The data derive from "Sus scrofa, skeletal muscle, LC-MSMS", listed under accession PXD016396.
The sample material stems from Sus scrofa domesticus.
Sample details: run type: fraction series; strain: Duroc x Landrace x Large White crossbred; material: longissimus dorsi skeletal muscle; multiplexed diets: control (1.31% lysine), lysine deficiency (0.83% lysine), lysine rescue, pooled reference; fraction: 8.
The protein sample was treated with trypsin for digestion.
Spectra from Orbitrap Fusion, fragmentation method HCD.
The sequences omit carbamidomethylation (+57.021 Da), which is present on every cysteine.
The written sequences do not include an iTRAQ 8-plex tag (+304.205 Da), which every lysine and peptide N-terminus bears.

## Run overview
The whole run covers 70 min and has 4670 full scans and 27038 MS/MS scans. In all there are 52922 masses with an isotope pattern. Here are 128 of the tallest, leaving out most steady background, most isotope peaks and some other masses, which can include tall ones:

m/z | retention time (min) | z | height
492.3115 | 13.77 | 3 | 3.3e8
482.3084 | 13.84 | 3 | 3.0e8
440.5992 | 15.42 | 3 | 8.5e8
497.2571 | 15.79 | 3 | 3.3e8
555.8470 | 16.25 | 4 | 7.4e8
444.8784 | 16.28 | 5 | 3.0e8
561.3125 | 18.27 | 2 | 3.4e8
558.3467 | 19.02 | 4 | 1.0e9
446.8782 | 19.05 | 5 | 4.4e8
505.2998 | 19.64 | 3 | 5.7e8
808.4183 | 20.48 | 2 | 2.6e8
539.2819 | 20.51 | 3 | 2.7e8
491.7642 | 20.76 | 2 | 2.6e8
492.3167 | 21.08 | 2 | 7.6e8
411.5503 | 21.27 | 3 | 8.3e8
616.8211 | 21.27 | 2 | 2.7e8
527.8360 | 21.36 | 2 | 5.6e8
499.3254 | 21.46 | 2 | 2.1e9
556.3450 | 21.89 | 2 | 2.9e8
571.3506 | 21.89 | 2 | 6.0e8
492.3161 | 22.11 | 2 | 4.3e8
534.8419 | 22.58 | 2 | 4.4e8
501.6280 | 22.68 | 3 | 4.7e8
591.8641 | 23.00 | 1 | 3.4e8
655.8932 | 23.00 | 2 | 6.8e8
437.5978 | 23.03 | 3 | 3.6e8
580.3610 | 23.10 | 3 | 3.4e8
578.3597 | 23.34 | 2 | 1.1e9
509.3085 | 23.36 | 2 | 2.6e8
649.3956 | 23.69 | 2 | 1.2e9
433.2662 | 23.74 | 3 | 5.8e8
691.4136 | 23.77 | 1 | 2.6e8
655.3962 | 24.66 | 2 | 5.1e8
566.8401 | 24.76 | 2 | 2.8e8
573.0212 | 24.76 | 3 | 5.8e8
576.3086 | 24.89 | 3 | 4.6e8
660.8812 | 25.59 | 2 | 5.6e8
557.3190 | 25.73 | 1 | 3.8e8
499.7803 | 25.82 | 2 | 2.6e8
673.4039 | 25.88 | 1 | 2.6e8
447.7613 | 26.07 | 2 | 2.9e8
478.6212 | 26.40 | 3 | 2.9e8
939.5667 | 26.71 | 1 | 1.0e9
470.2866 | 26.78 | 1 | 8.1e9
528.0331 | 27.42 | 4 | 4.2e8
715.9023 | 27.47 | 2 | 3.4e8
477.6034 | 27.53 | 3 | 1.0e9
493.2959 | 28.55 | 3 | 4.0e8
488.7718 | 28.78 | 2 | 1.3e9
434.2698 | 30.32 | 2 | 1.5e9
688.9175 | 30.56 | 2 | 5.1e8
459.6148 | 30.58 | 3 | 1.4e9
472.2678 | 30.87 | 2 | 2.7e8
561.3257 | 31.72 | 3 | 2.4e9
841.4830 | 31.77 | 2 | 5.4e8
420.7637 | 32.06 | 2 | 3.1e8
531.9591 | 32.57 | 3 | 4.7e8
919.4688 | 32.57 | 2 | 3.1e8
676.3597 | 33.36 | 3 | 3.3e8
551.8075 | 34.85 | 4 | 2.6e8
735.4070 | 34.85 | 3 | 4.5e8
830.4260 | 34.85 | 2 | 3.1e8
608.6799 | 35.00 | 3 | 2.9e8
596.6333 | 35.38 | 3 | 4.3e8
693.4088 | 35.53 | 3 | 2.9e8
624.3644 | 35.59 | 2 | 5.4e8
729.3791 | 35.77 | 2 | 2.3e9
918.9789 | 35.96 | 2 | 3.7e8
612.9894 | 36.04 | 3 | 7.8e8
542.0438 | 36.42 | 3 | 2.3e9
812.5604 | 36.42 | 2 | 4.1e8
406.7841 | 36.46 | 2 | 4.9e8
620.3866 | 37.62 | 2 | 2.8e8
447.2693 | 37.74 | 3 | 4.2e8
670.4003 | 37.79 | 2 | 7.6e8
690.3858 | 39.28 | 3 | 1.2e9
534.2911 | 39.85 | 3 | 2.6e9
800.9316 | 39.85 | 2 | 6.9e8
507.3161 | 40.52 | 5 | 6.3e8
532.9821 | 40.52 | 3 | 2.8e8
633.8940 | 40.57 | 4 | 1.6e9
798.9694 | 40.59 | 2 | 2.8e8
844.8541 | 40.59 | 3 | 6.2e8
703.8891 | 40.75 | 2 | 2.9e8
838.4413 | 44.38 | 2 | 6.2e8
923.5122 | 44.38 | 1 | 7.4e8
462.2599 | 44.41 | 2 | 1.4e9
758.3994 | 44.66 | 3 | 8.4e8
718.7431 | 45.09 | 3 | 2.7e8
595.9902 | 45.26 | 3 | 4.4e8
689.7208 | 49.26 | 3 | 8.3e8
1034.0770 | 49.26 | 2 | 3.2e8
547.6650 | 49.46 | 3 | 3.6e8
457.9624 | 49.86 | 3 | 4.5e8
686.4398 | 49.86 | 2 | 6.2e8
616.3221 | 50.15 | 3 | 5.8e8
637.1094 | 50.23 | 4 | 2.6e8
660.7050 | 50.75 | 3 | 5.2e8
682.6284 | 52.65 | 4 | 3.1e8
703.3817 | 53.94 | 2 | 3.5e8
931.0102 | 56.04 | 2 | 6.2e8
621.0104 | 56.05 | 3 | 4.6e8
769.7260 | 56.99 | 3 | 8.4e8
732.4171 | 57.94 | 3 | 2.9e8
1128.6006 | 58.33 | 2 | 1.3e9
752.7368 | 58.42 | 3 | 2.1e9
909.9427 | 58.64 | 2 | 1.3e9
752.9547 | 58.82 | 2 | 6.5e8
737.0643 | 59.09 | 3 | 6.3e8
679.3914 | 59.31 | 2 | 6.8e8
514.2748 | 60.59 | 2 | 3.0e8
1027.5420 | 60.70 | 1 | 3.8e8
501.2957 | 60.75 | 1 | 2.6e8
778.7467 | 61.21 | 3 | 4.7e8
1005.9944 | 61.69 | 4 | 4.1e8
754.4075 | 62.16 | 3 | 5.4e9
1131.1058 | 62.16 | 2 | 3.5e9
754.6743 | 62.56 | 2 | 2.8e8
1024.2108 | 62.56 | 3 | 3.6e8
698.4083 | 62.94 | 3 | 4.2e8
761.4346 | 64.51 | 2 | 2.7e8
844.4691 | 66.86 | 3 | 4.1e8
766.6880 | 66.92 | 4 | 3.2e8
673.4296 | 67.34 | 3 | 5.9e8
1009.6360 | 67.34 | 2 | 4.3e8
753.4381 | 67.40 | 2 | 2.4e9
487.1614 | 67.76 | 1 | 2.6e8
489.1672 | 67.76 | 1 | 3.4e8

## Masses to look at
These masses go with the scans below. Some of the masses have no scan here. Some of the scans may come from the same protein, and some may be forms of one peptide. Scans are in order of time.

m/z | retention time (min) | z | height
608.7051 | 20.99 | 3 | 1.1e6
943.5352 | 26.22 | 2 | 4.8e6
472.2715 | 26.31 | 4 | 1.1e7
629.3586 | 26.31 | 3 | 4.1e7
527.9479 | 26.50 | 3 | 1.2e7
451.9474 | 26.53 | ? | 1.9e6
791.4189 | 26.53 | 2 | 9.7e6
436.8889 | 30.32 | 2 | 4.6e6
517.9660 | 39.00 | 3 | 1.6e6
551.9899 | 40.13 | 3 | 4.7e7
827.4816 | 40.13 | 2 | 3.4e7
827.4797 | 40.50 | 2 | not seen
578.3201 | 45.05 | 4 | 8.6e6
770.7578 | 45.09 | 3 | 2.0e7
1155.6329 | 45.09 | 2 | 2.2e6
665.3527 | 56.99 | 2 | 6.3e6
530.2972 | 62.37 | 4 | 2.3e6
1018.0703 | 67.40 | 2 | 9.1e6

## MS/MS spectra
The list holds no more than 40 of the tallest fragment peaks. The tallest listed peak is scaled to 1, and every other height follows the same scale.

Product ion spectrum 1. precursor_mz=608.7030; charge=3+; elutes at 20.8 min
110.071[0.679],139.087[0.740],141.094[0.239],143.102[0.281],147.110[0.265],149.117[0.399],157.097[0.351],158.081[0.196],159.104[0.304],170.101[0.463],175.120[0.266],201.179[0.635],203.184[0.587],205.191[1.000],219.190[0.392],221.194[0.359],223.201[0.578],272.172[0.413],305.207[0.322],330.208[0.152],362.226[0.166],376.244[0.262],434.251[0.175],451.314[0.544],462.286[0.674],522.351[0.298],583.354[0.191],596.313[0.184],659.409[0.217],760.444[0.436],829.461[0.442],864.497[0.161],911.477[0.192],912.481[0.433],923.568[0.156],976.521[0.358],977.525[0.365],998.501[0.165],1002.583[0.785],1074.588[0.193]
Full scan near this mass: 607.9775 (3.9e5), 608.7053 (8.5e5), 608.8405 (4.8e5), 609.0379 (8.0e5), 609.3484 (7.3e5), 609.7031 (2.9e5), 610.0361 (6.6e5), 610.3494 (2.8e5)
Putative peptide: AKDIEHAK
P(correct): 0.99
From: SH3 domain-containing protein (A0A8D1MNM1)
Identified fragments:
ion	m/z
imm(H)	110.071
b3²⁺	462.286
y1	451.314
y2	522.351
b1	376.244
y3	659.409
b5²⁺	583.354
b3	923.568
y3²⁺	330.208

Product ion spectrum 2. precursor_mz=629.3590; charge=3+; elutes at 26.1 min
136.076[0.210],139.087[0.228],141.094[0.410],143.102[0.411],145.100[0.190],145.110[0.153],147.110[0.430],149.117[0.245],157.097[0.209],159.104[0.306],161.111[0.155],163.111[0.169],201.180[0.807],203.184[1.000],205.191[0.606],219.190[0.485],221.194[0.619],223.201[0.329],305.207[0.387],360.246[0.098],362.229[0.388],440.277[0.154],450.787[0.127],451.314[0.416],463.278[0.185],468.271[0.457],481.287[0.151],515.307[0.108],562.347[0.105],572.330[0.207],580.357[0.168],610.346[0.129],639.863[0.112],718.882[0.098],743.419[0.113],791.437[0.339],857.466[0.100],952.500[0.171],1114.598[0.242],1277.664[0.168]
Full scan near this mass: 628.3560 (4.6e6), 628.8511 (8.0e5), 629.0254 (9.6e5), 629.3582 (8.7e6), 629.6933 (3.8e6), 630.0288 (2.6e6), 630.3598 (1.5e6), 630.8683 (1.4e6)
Putative peptide: YKENYEK
P(correct): 0.99
From: SH3 domain-containing protein (A0A8D1MNM1)
Identified fragments:
ion	m/z
b1	468.271
y1	451.314
cleaved tag	305.207
imm(Y)	136.076
b4²⁺	572.330
y2	580.357
a1	440.277
b2²⁺	450.787
y3	743.419
b3²⁺	515.307
y2-H2O	562.347
y4	857.466

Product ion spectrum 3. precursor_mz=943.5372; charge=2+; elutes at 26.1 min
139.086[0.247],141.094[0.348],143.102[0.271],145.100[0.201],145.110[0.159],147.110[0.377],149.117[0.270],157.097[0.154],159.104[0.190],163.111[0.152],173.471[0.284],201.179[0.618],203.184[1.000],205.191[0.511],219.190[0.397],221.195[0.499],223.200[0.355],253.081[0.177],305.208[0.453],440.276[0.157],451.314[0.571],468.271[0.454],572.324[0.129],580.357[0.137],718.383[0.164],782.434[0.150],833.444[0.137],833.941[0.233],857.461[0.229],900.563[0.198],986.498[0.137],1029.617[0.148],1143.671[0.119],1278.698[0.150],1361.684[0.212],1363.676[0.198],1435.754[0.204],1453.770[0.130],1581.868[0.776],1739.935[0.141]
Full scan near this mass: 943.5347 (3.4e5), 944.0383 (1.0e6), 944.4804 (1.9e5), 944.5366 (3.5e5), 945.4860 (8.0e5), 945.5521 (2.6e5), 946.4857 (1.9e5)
The same neutral mass as scan 2, at another charge and at about the same time. Recurring here: scan 2's b1, b4²⁺, y1, y2 and y4.
Putative peptide: YKENYEK
P(correct): 0.99
From: SH3 domain-containing protein (A0A8D1MNM1)
Identified fragments:
ion	m/z
y1	451.314
b1	468.271
cleaved tag	305.208
y4	857.461
b6	1435.754
b2	900.563
b6²⁺	718.383
a1	440.276
b3	1029.617
y5	986.498
y2	580.357
b4²⁺	572.324
b4	1143.671

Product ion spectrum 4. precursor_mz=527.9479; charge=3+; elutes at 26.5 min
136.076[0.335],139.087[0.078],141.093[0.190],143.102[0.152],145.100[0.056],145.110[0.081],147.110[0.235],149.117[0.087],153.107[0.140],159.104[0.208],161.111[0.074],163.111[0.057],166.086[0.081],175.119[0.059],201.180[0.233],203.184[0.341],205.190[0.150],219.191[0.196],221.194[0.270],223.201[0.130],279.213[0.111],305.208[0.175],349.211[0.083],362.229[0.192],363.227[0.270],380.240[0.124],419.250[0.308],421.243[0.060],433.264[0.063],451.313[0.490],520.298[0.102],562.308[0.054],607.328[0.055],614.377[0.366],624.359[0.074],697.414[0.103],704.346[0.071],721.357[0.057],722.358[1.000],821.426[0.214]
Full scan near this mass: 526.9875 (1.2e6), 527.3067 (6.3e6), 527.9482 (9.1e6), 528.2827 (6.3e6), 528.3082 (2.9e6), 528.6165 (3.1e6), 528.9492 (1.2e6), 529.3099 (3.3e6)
Putative peptide: NTSDVM(+15.99)YK
P(correct): 0.99
From: SH3 domain-containing protein (A0A8D1MNM1)
Identified fragments:
ion	m/z
b4	722.358
y1	451.313
y2	614.377
imm(Y)	136.076
b1	419.250
b5	821.426
cleaved tag	305.208
y3-CH4SO	697.414
b2	520.298
b4-H2O	704.346
b3	607.328

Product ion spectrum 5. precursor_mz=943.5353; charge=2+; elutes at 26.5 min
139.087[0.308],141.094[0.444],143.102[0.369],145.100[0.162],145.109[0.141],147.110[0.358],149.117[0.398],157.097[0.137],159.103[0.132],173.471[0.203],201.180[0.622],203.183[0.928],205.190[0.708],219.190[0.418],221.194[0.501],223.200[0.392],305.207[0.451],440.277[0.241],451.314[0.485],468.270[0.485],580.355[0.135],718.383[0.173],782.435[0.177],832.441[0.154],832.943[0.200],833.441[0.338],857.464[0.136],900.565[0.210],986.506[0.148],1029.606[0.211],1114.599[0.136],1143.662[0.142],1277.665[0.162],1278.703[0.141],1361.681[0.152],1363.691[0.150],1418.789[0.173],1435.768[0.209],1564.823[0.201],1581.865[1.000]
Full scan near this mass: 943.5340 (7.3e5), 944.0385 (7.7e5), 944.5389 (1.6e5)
Same neutral mass as scan 2, at another charge and at about the same time. Shared peaks include scan 2's b1, y1, y2 and y4.
Putative peptide: YKENYEK
P(correct): 0.99
From: SH3 domain-containing protein (A0A8D1MNM1)
Identified fragments:
ion	m/z
y1	451.314
b1	468.270
cleaved tag	305.207
a1	440.277
b3	1029.606
b2	900.565
b6	1435.768
b6²⁺	718.383
y6	1418.789
y5	986.506
b4	1143.662
y4	857.464
y2	580.355

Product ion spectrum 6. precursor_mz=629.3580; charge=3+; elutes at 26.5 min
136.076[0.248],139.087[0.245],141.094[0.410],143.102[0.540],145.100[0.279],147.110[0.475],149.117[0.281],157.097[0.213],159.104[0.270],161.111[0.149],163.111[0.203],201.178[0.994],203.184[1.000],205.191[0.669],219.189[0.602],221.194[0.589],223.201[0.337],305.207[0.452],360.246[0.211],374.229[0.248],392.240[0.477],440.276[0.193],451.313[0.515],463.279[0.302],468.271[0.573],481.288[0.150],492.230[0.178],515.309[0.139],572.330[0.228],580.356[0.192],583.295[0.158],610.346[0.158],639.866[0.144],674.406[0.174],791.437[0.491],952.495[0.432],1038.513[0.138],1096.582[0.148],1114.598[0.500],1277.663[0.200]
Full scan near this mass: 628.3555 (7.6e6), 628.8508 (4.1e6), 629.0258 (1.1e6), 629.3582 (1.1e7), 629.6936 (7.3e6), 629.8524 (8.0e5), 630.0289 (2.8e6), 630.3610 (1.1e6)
The same precursor as scan 2 and at about the same time. The peaks in common include scan 2's b1, b3²⁺, b4²⁺, y1 and y2.
Putative peptide: YKENYEK
P(correct): 0.99
From: SH3 domain-containing protein (A0A8D1MNM1)
Identified fragments:
ion	m/z
b1	468.271
y1	451.313
cleaved tag	305.207
imm(Y)	136.076
b4²⁺	572.330
a1	440.276
y2	580.356
b3²⁺	515.309

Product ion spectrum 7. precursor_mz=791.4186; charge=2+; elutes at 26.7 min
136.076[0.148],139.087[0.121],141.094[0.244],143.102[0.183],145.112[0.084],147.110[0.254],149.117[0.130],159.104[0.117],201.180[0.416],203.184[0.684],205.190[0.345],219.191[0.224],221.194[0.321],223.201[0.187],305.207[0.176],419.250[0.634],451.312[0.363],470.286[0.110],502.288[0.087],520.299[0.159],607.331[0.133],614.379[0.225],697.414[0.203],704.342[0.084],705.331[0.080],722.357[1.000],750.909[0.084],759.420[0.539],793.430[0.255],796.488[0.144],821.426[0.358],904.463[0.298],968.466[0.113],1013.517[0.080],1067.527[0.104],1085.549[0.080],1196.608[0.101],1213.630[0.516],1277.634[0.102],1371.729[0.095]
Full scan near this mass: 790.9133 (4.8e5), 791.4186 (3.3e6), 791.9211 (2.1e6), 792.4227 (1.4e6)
The same neutral mass as scan 4, in a different charge state and at about the same time. The peaks in common include scan 4's b1, b2, b3, b4, b5, y1 and y2.
Putative peptide: NTSDVM(+15.99)YK
P(correct): 0.99
From: SH3 domain-containing protein (A0A8D1MNM1)
Identified fragments:
ion	m/z
b4	722.357
b1	419.250
p-CH4SO²⁺	759.420
y1	451.312
b5	821.426
b6-CH4SO	904.463
a5	793.430
y2	614.379
y3-CH4SO	697.414
b2	520.299
imm(Y)	136.076
b3	607.331
b6	968.466
b7-CH4SO	1067.527
b2-H2O	502.288
b4-H2O	704.342
b4-NH3	705.331

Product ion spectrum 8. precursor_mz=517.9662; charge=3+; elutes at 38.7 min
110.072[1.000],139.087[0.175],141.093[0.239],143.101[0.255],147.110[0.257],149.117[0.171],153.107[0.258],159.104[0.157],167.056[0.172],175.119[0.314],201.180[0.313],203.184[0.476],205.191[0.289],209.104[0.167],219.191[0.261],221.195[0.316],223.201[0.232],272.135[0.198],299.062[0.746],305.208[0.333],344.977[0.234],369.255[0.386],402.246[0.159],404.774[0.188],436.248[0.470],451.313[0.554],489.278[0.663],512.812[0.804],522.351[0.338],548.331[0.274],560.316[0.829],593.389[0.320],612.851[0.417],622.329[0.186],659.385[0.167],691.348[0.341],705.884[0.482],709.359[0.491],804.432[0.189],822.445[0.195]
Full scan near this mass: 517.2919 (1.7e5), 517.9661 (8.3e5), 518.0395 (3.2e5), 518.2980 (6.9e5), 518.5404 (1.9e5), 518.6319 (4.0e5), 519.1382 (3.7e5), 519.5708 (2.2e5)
Putative peptide: MWSIHAAK
P(correct): 0.99
From: a variant or close relative of SH3 domain-containing protein (A0A8D1MNM1)
Identified fragments:
ion	m/z
imm(H)	110.072
y1	451.313
b3	709.359
b1	436.248
b3-H2O	691.348
y2	522.351
cleaved tag	305.208
y3	593.389
b4	822.445
b4-H2O	804.432
b2	622.329

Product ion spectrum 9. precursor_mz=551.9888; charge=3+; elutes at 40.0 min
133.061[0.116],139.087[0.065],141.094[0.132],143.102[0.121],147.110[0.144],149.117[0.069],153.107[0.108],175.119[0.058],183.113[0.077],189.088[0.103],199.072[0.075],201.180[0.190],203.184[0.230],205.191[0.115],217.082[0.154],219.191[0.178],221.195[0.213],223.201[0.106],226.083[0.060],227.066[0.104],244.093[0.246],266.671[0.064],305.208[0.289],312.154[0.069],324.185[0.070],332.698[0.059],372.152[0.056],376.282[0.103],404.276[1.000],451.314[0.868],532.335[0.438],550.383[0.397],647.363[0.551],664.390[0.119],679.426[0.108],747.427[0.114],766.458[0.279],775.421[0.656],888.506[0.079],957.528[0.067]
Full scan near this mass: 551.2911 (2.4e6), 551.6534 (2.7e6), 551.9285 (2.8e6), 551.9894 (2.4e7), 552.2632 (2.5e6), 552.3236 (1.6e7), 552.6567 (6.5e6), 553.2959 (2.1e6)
Putative peptide: VQDQLSEVK
P(correct): 0.99
From: SH3 domain-containing protein (A0A8D1MNM1)
Identified fragments:
ion	m/z
b1	404.276
y1	451.314
b4	775.421
b3	647.363
b2	532.335
y2	550.383
y4	766.458
int(QD)	244.093
int(SE)	217.082
a4	747.427
y3	679.426
a1	376.282
int(SE-CO)	189.088
b5	888.506
int(SE-H2O)	199.072
b6-H2O	957.528
int(QDQ)	372.152

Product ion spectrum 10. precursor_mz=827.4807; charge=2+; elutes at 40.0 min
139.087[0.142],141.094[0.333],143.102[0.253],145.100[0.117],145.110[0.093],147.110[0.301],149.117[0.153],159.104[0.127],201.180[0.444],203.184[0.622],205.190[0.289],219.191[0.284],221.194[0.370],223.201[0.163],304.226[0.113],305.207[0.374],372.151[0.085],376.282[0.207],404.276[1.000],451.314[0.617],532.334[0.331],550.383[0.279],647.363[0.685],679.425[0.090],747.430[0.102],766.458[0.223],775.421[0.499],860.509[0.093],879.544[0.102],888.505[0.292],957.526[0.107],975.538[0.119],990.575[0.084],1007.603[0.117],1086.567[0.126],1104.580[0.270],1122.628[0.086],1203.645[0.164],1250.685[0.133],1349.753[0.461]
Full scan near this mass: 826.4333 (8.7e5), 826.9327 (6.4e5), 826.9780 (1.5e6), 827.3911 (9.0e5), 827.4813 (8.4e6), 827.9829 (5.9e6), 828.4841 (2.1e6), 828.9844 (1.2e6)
The same neutral mass as scan 9, at another charge and at about the same time. The peaks in common include that scan's b2, b3, b4, b5, y1, y2, y3 and y4.
Putative peptide: VQDQLSEVK
P(correct): 0.99
From: SH3 domain-containing protein (A0A8D1MNM1)
Identified fragments:
ion	m/z
b1	404.276
b3	647.363
y1	451.314
b4	775.421
b2	532.334
b5	888.505
y2	550.383
b7	1104.580
y4	766.458
a1	376.282
b8	1203.645
y8	1250.685
b7-H2O	1086.567
b6	975.538
y6	1007.603
b6-H2O	957.526
a4	747.430
y5	879.544
a5	860.509
y3	679.425
y7	1122.628
int(QDQ)	372.151
y6-NH3	990.575

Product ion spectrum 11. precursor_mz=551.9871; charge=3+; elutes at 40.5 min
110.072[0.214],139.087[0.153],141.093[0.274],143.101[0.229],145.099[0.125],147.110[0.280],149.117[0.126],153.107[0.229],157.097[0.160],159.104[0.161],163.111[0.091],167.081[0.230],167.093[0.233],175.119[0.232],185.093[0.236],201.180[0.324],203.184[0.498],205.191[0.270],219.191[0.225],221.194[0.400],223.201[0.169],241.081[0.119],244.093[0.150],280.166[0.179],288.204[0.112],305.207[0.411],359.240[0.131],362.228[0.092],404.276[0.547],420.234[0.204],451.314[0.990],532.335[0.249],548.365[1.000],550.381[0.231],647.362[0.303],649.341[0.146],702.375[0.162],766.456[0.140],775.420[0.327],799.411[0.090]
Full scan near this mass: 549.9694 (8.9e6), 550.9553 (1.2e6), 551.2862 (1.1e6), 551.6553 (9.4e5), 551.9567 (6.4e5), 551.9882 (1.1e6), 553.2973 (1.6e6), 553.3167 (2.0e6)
Same precursor as scan 9 and at about the same time. The peaks in common include that scan's b1, b2, b3, b4, y1, y2 and y4.
Putative peptide: VQDQLSEVK
P(correct): 0.99
From: SH3 domain-containing protein (A0A8D1MNM1)
Identified fragments:
ion	m/z
y1	451.314
b1	404.276
b4	775.420
b3	647.362
b2	532.335
y2	550.381
y4	766.456

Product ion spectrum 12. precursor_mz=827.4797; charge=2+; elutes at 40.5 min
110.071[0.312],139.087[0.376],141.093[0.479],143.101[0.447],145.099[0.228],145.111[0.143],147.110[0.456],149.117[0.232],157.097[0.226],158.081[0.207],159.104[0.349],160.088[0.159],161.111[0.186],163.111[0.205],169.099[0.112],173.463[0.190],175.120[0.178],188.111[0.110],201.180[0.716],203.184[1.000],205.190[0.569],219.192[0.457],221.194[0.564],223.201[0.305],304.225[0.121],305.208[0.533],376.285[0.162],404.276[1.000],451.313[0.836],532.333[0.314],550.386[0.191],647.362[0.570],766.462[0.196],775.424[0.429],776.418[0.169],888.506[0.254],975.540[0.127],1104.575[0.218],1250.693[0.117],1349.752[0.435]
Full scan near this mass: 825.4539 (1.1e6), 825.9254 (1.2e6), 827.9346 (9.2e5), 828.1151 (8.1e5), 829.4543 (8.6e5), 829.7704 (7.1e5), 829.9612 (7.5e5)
Same neutral mass as scan 9, in a different charge state and at about the same time. Recurring here: scan 9's b1, b2, b3, b4, b5, y1, y2 and y4.
Putative peptide: VQDQLSEVK
P(correct): 0.99
From: SH3 domain-containing protein (A0A8D1MNM1)
Identified fragments:
ion	m/z
b1	404.276
y1	451.313
b3	647.362
b4	775.424
b2	532.333
b5	888.506
b7	1104.575
y4	766.462
y2	550.386
a1	376.285
b6	975.540
y8	1250.693

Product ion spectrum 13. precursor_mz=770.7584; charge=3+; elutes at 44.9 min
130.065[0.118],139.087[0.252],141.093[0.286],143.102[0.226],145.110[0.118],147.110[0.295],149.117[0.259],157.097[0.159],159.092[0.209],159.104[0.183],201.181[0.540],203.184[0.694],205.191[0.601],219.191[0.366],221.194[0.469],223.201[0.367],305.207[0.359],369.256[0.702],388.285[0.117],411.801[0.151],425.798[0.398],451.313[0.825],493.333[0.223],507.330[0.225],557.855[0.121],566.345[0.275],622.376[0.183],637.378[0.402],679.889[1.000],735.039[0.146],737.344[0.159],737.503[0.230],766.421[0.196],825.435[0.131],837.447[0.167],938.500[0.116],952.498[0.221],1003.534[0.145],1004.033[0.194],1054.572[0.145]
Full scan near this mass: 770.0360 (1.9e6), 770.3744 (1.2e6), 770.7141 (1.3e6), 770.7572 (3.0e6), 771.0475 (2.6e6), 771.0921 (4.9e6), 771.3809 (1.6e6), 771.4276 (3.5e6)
Putative peptide: KLYTEDWEADK
P(correct): 0.99
From: SH3 domain-containing protein (A0A8D1MNM1)
Identified fragments:
ion	m/z
b6²⁺	679.889
y1	451.313
b1²⁺	369.256
y3	637.378
b2²⁺	425.798
y2	566.345
b1	737.503
b3²⁺	507.330
y5	952.498
imm(W)	159.092
y4	766.421
b5²⁺	622.376
b8²⁺	837.447
b4²⁺	557.855

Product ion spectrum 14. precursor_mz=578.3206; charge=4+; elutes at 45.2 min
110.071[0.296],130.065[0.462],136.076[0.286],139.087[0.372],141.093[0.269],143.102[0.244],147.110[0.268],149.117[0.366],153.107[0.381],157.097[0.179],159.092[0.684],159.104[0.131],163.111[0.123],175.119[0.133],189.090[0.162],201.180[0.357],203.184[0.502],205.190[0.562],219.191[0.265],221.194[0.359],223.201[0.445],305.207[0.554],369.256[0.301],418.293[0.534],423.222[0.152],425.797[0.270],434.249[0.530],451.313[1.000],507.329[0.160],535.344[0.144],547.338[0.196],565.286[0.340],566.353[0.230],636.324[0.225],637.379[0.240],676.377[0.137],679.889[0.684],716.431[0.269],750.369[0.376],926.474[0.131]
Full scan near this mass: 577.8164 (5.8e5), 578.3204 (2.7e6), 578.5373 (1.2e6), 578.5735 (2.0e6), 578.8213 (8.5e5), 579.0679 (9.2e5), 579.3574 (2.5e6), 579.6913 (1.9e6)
Same neutral mass as scan 13, in a different charge state and at about the same time. Recurring here: scan 13's b1²⁺, b2²⁺, b3²⁺, b6²⁺, y1, y2 and y3.
Putative peptide: KLYTEDWEADK
P(correct): 0.99
From: SH3 domain-containing protein (A0A8D1MNM1)
Identified fragments:
ion	m/z
y1	451.313
b6²⁺	679.889
imm(W)	159.092
b1²⁺	369.256
imm(Y)	136.076
b2²⁺	425.797
y3	637.379
y2	566.353
b3²⁺	507.329

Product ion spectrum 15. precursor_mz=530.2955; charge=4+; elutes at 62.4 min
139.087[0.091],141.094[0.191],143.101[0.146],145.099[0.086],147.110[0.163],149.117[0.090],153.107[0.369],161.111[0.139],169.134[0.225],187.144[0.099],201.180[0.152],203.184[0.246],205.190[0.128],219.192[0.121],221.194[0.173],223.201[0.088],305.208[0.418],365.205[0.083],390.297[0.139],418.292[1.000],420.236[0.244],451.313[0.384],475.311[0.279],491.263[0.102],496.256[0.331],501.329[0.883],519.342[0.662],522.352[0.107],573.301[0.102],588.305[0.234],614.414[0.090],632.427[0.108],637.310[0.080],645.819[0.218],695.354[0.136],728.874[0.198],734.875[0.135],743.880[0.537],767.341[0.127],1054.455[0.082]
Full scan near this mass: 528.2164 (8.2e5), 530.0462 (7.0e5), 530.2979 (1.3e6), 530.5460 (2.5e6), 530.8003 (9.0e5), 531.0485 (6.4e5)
Putative peptide: ITIPVDMVSINAAK with a calcium ion in place of two protons (+37.947 Da); the site is not settled
P(correct): 0.90
From: a variant or close relative of SH3 domain-containing protein (A0A8D1MNM1)
Identified fragments:
ion	m/z
b1	418.292
b2-H2O	501.329
b2	519.342
y11²⁺	743.880
y1	451.313
y9²⁺	645.819
a1	390.297
y10²⁺	695.354
y11-H2O²⁺	734.875
b3	632.427
y2	522.352
b3-H2O	614.414
y9-NH3²⁺	637.310

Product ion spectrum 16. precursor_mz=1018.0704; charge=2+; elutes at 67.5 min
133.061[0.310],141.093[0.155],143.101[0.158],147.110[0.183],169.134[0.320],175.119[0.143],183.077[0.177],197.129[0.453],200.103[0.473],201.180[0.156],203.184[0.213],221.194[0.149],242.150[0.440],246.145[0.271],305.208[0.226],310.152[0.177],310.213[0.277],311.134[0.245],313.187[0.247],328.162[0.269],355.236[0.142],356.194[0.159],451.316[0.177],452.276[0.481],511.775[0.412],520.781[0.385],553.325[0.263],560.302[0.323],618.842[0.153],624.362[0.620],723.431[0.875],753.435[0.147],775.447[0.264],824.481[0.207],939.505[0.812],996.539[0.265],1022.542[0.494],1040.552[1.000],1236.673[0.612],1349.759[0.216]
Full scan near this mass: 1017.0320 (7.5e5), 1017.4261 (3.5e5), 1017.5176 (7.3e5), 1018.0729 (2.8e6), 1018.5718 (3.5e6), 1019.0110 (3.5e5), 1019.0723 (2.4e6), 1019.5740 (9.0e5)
Putative peptide: FTAVTDTPVLLQAQLN
P(correct): 0.99
From: SH3 domain-containing protein (A0A8D1MNM1)
Identified fragments:
ion	m/z
b7	1040.552
b4	723.431
b6	939.505
b3	624.362
b9	1236.673
b7-H2O	1022.542
b1	452.276
int(QA)	200.103
int(PV)	197.129
int(LQ)	242.150
int(PV-CO)	169.134
y1	133.061
int(PVL)	310.213
y2	246.145
int(QAQ)	328.162
b2	553.325
int(LQA)	313.187
b10	1349.759
b5	824.481
y3-H2O	356.194
int(LLQ)	355.236

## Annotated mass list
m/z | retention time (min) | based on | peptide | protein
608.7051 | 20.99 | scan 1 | AKDIEHAK | SH3 domain-containing protein (A0A8D1MNM1)
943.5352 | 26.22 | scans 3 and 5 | YKENYEK | SH3 domain-containing protein (A0A8D1MNM1)
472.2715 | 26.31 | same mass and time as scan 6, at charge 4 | YKENYEK | SH3 domain-containing protein (A0A8D1MNM1)
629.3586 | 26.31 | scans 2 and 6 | YKENYEK | SH3 domain-containing protein (A0A8D1MNM1)
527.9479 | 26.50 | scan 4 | NTSDVM(+15.99)YK | SH3 domain-containing protein (A0A8D1MNM1)
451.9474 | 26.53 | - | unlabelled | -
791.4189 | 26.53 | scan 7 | NTSDVM(+15.99)YK | SH3 domain-containing protein (A0A8D1MNM1)
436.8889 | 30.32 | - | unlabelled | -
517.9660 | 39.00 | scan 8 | MWSIHAAK | a variant or close relative of SH3 domain-containing protein (A0A8D1MNM1)
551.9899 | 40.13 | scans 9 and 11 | VQDQLSEVK | SH3 domain-containing protein (A0A8D1MNM1)
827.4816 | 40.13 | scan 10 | VQDQLSEVK | SH3 domain-containing protein (A0A8D1MNM1)
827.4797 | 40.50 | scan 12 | VQDQLSEVK | SH3 domain-containing protein (A0A8D1MNM1)
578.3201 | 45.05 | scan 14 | KLYTEDWEADK | SH3 domain-containing protein (A0A8D1MNM1)
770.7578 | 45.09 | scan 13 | KLYTEDWEADK | SH3 domain-containing protein (A0A8D1MNM1)
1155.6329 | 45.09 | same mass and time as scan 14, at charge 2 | KLYTEDWEADK | SH3 domain-containing protein (A0A8D1MNM1)
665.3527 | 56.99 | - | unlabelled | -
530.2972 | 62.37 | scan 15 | ITIPVDMVSINAAK plus a calcium ion in place of two protons (+37.947 Da), site not determined | a variant or close relative of SH3 domain-containing protein (A0A8D1MNM1)
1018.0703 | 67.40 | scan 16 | FTAVTDTPVLLQAQLN | SH3 domain-containing protein (A0A8D1MNM1)

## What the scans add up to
- Scans 1, 2, 3, 4, 5, 6, 7, 8, 9, 10, 11, 12, 13, 14, 15 and 16: 8 peptides of SH3 domain-containing protein (A0A8D1MNM1) or of its close relatives.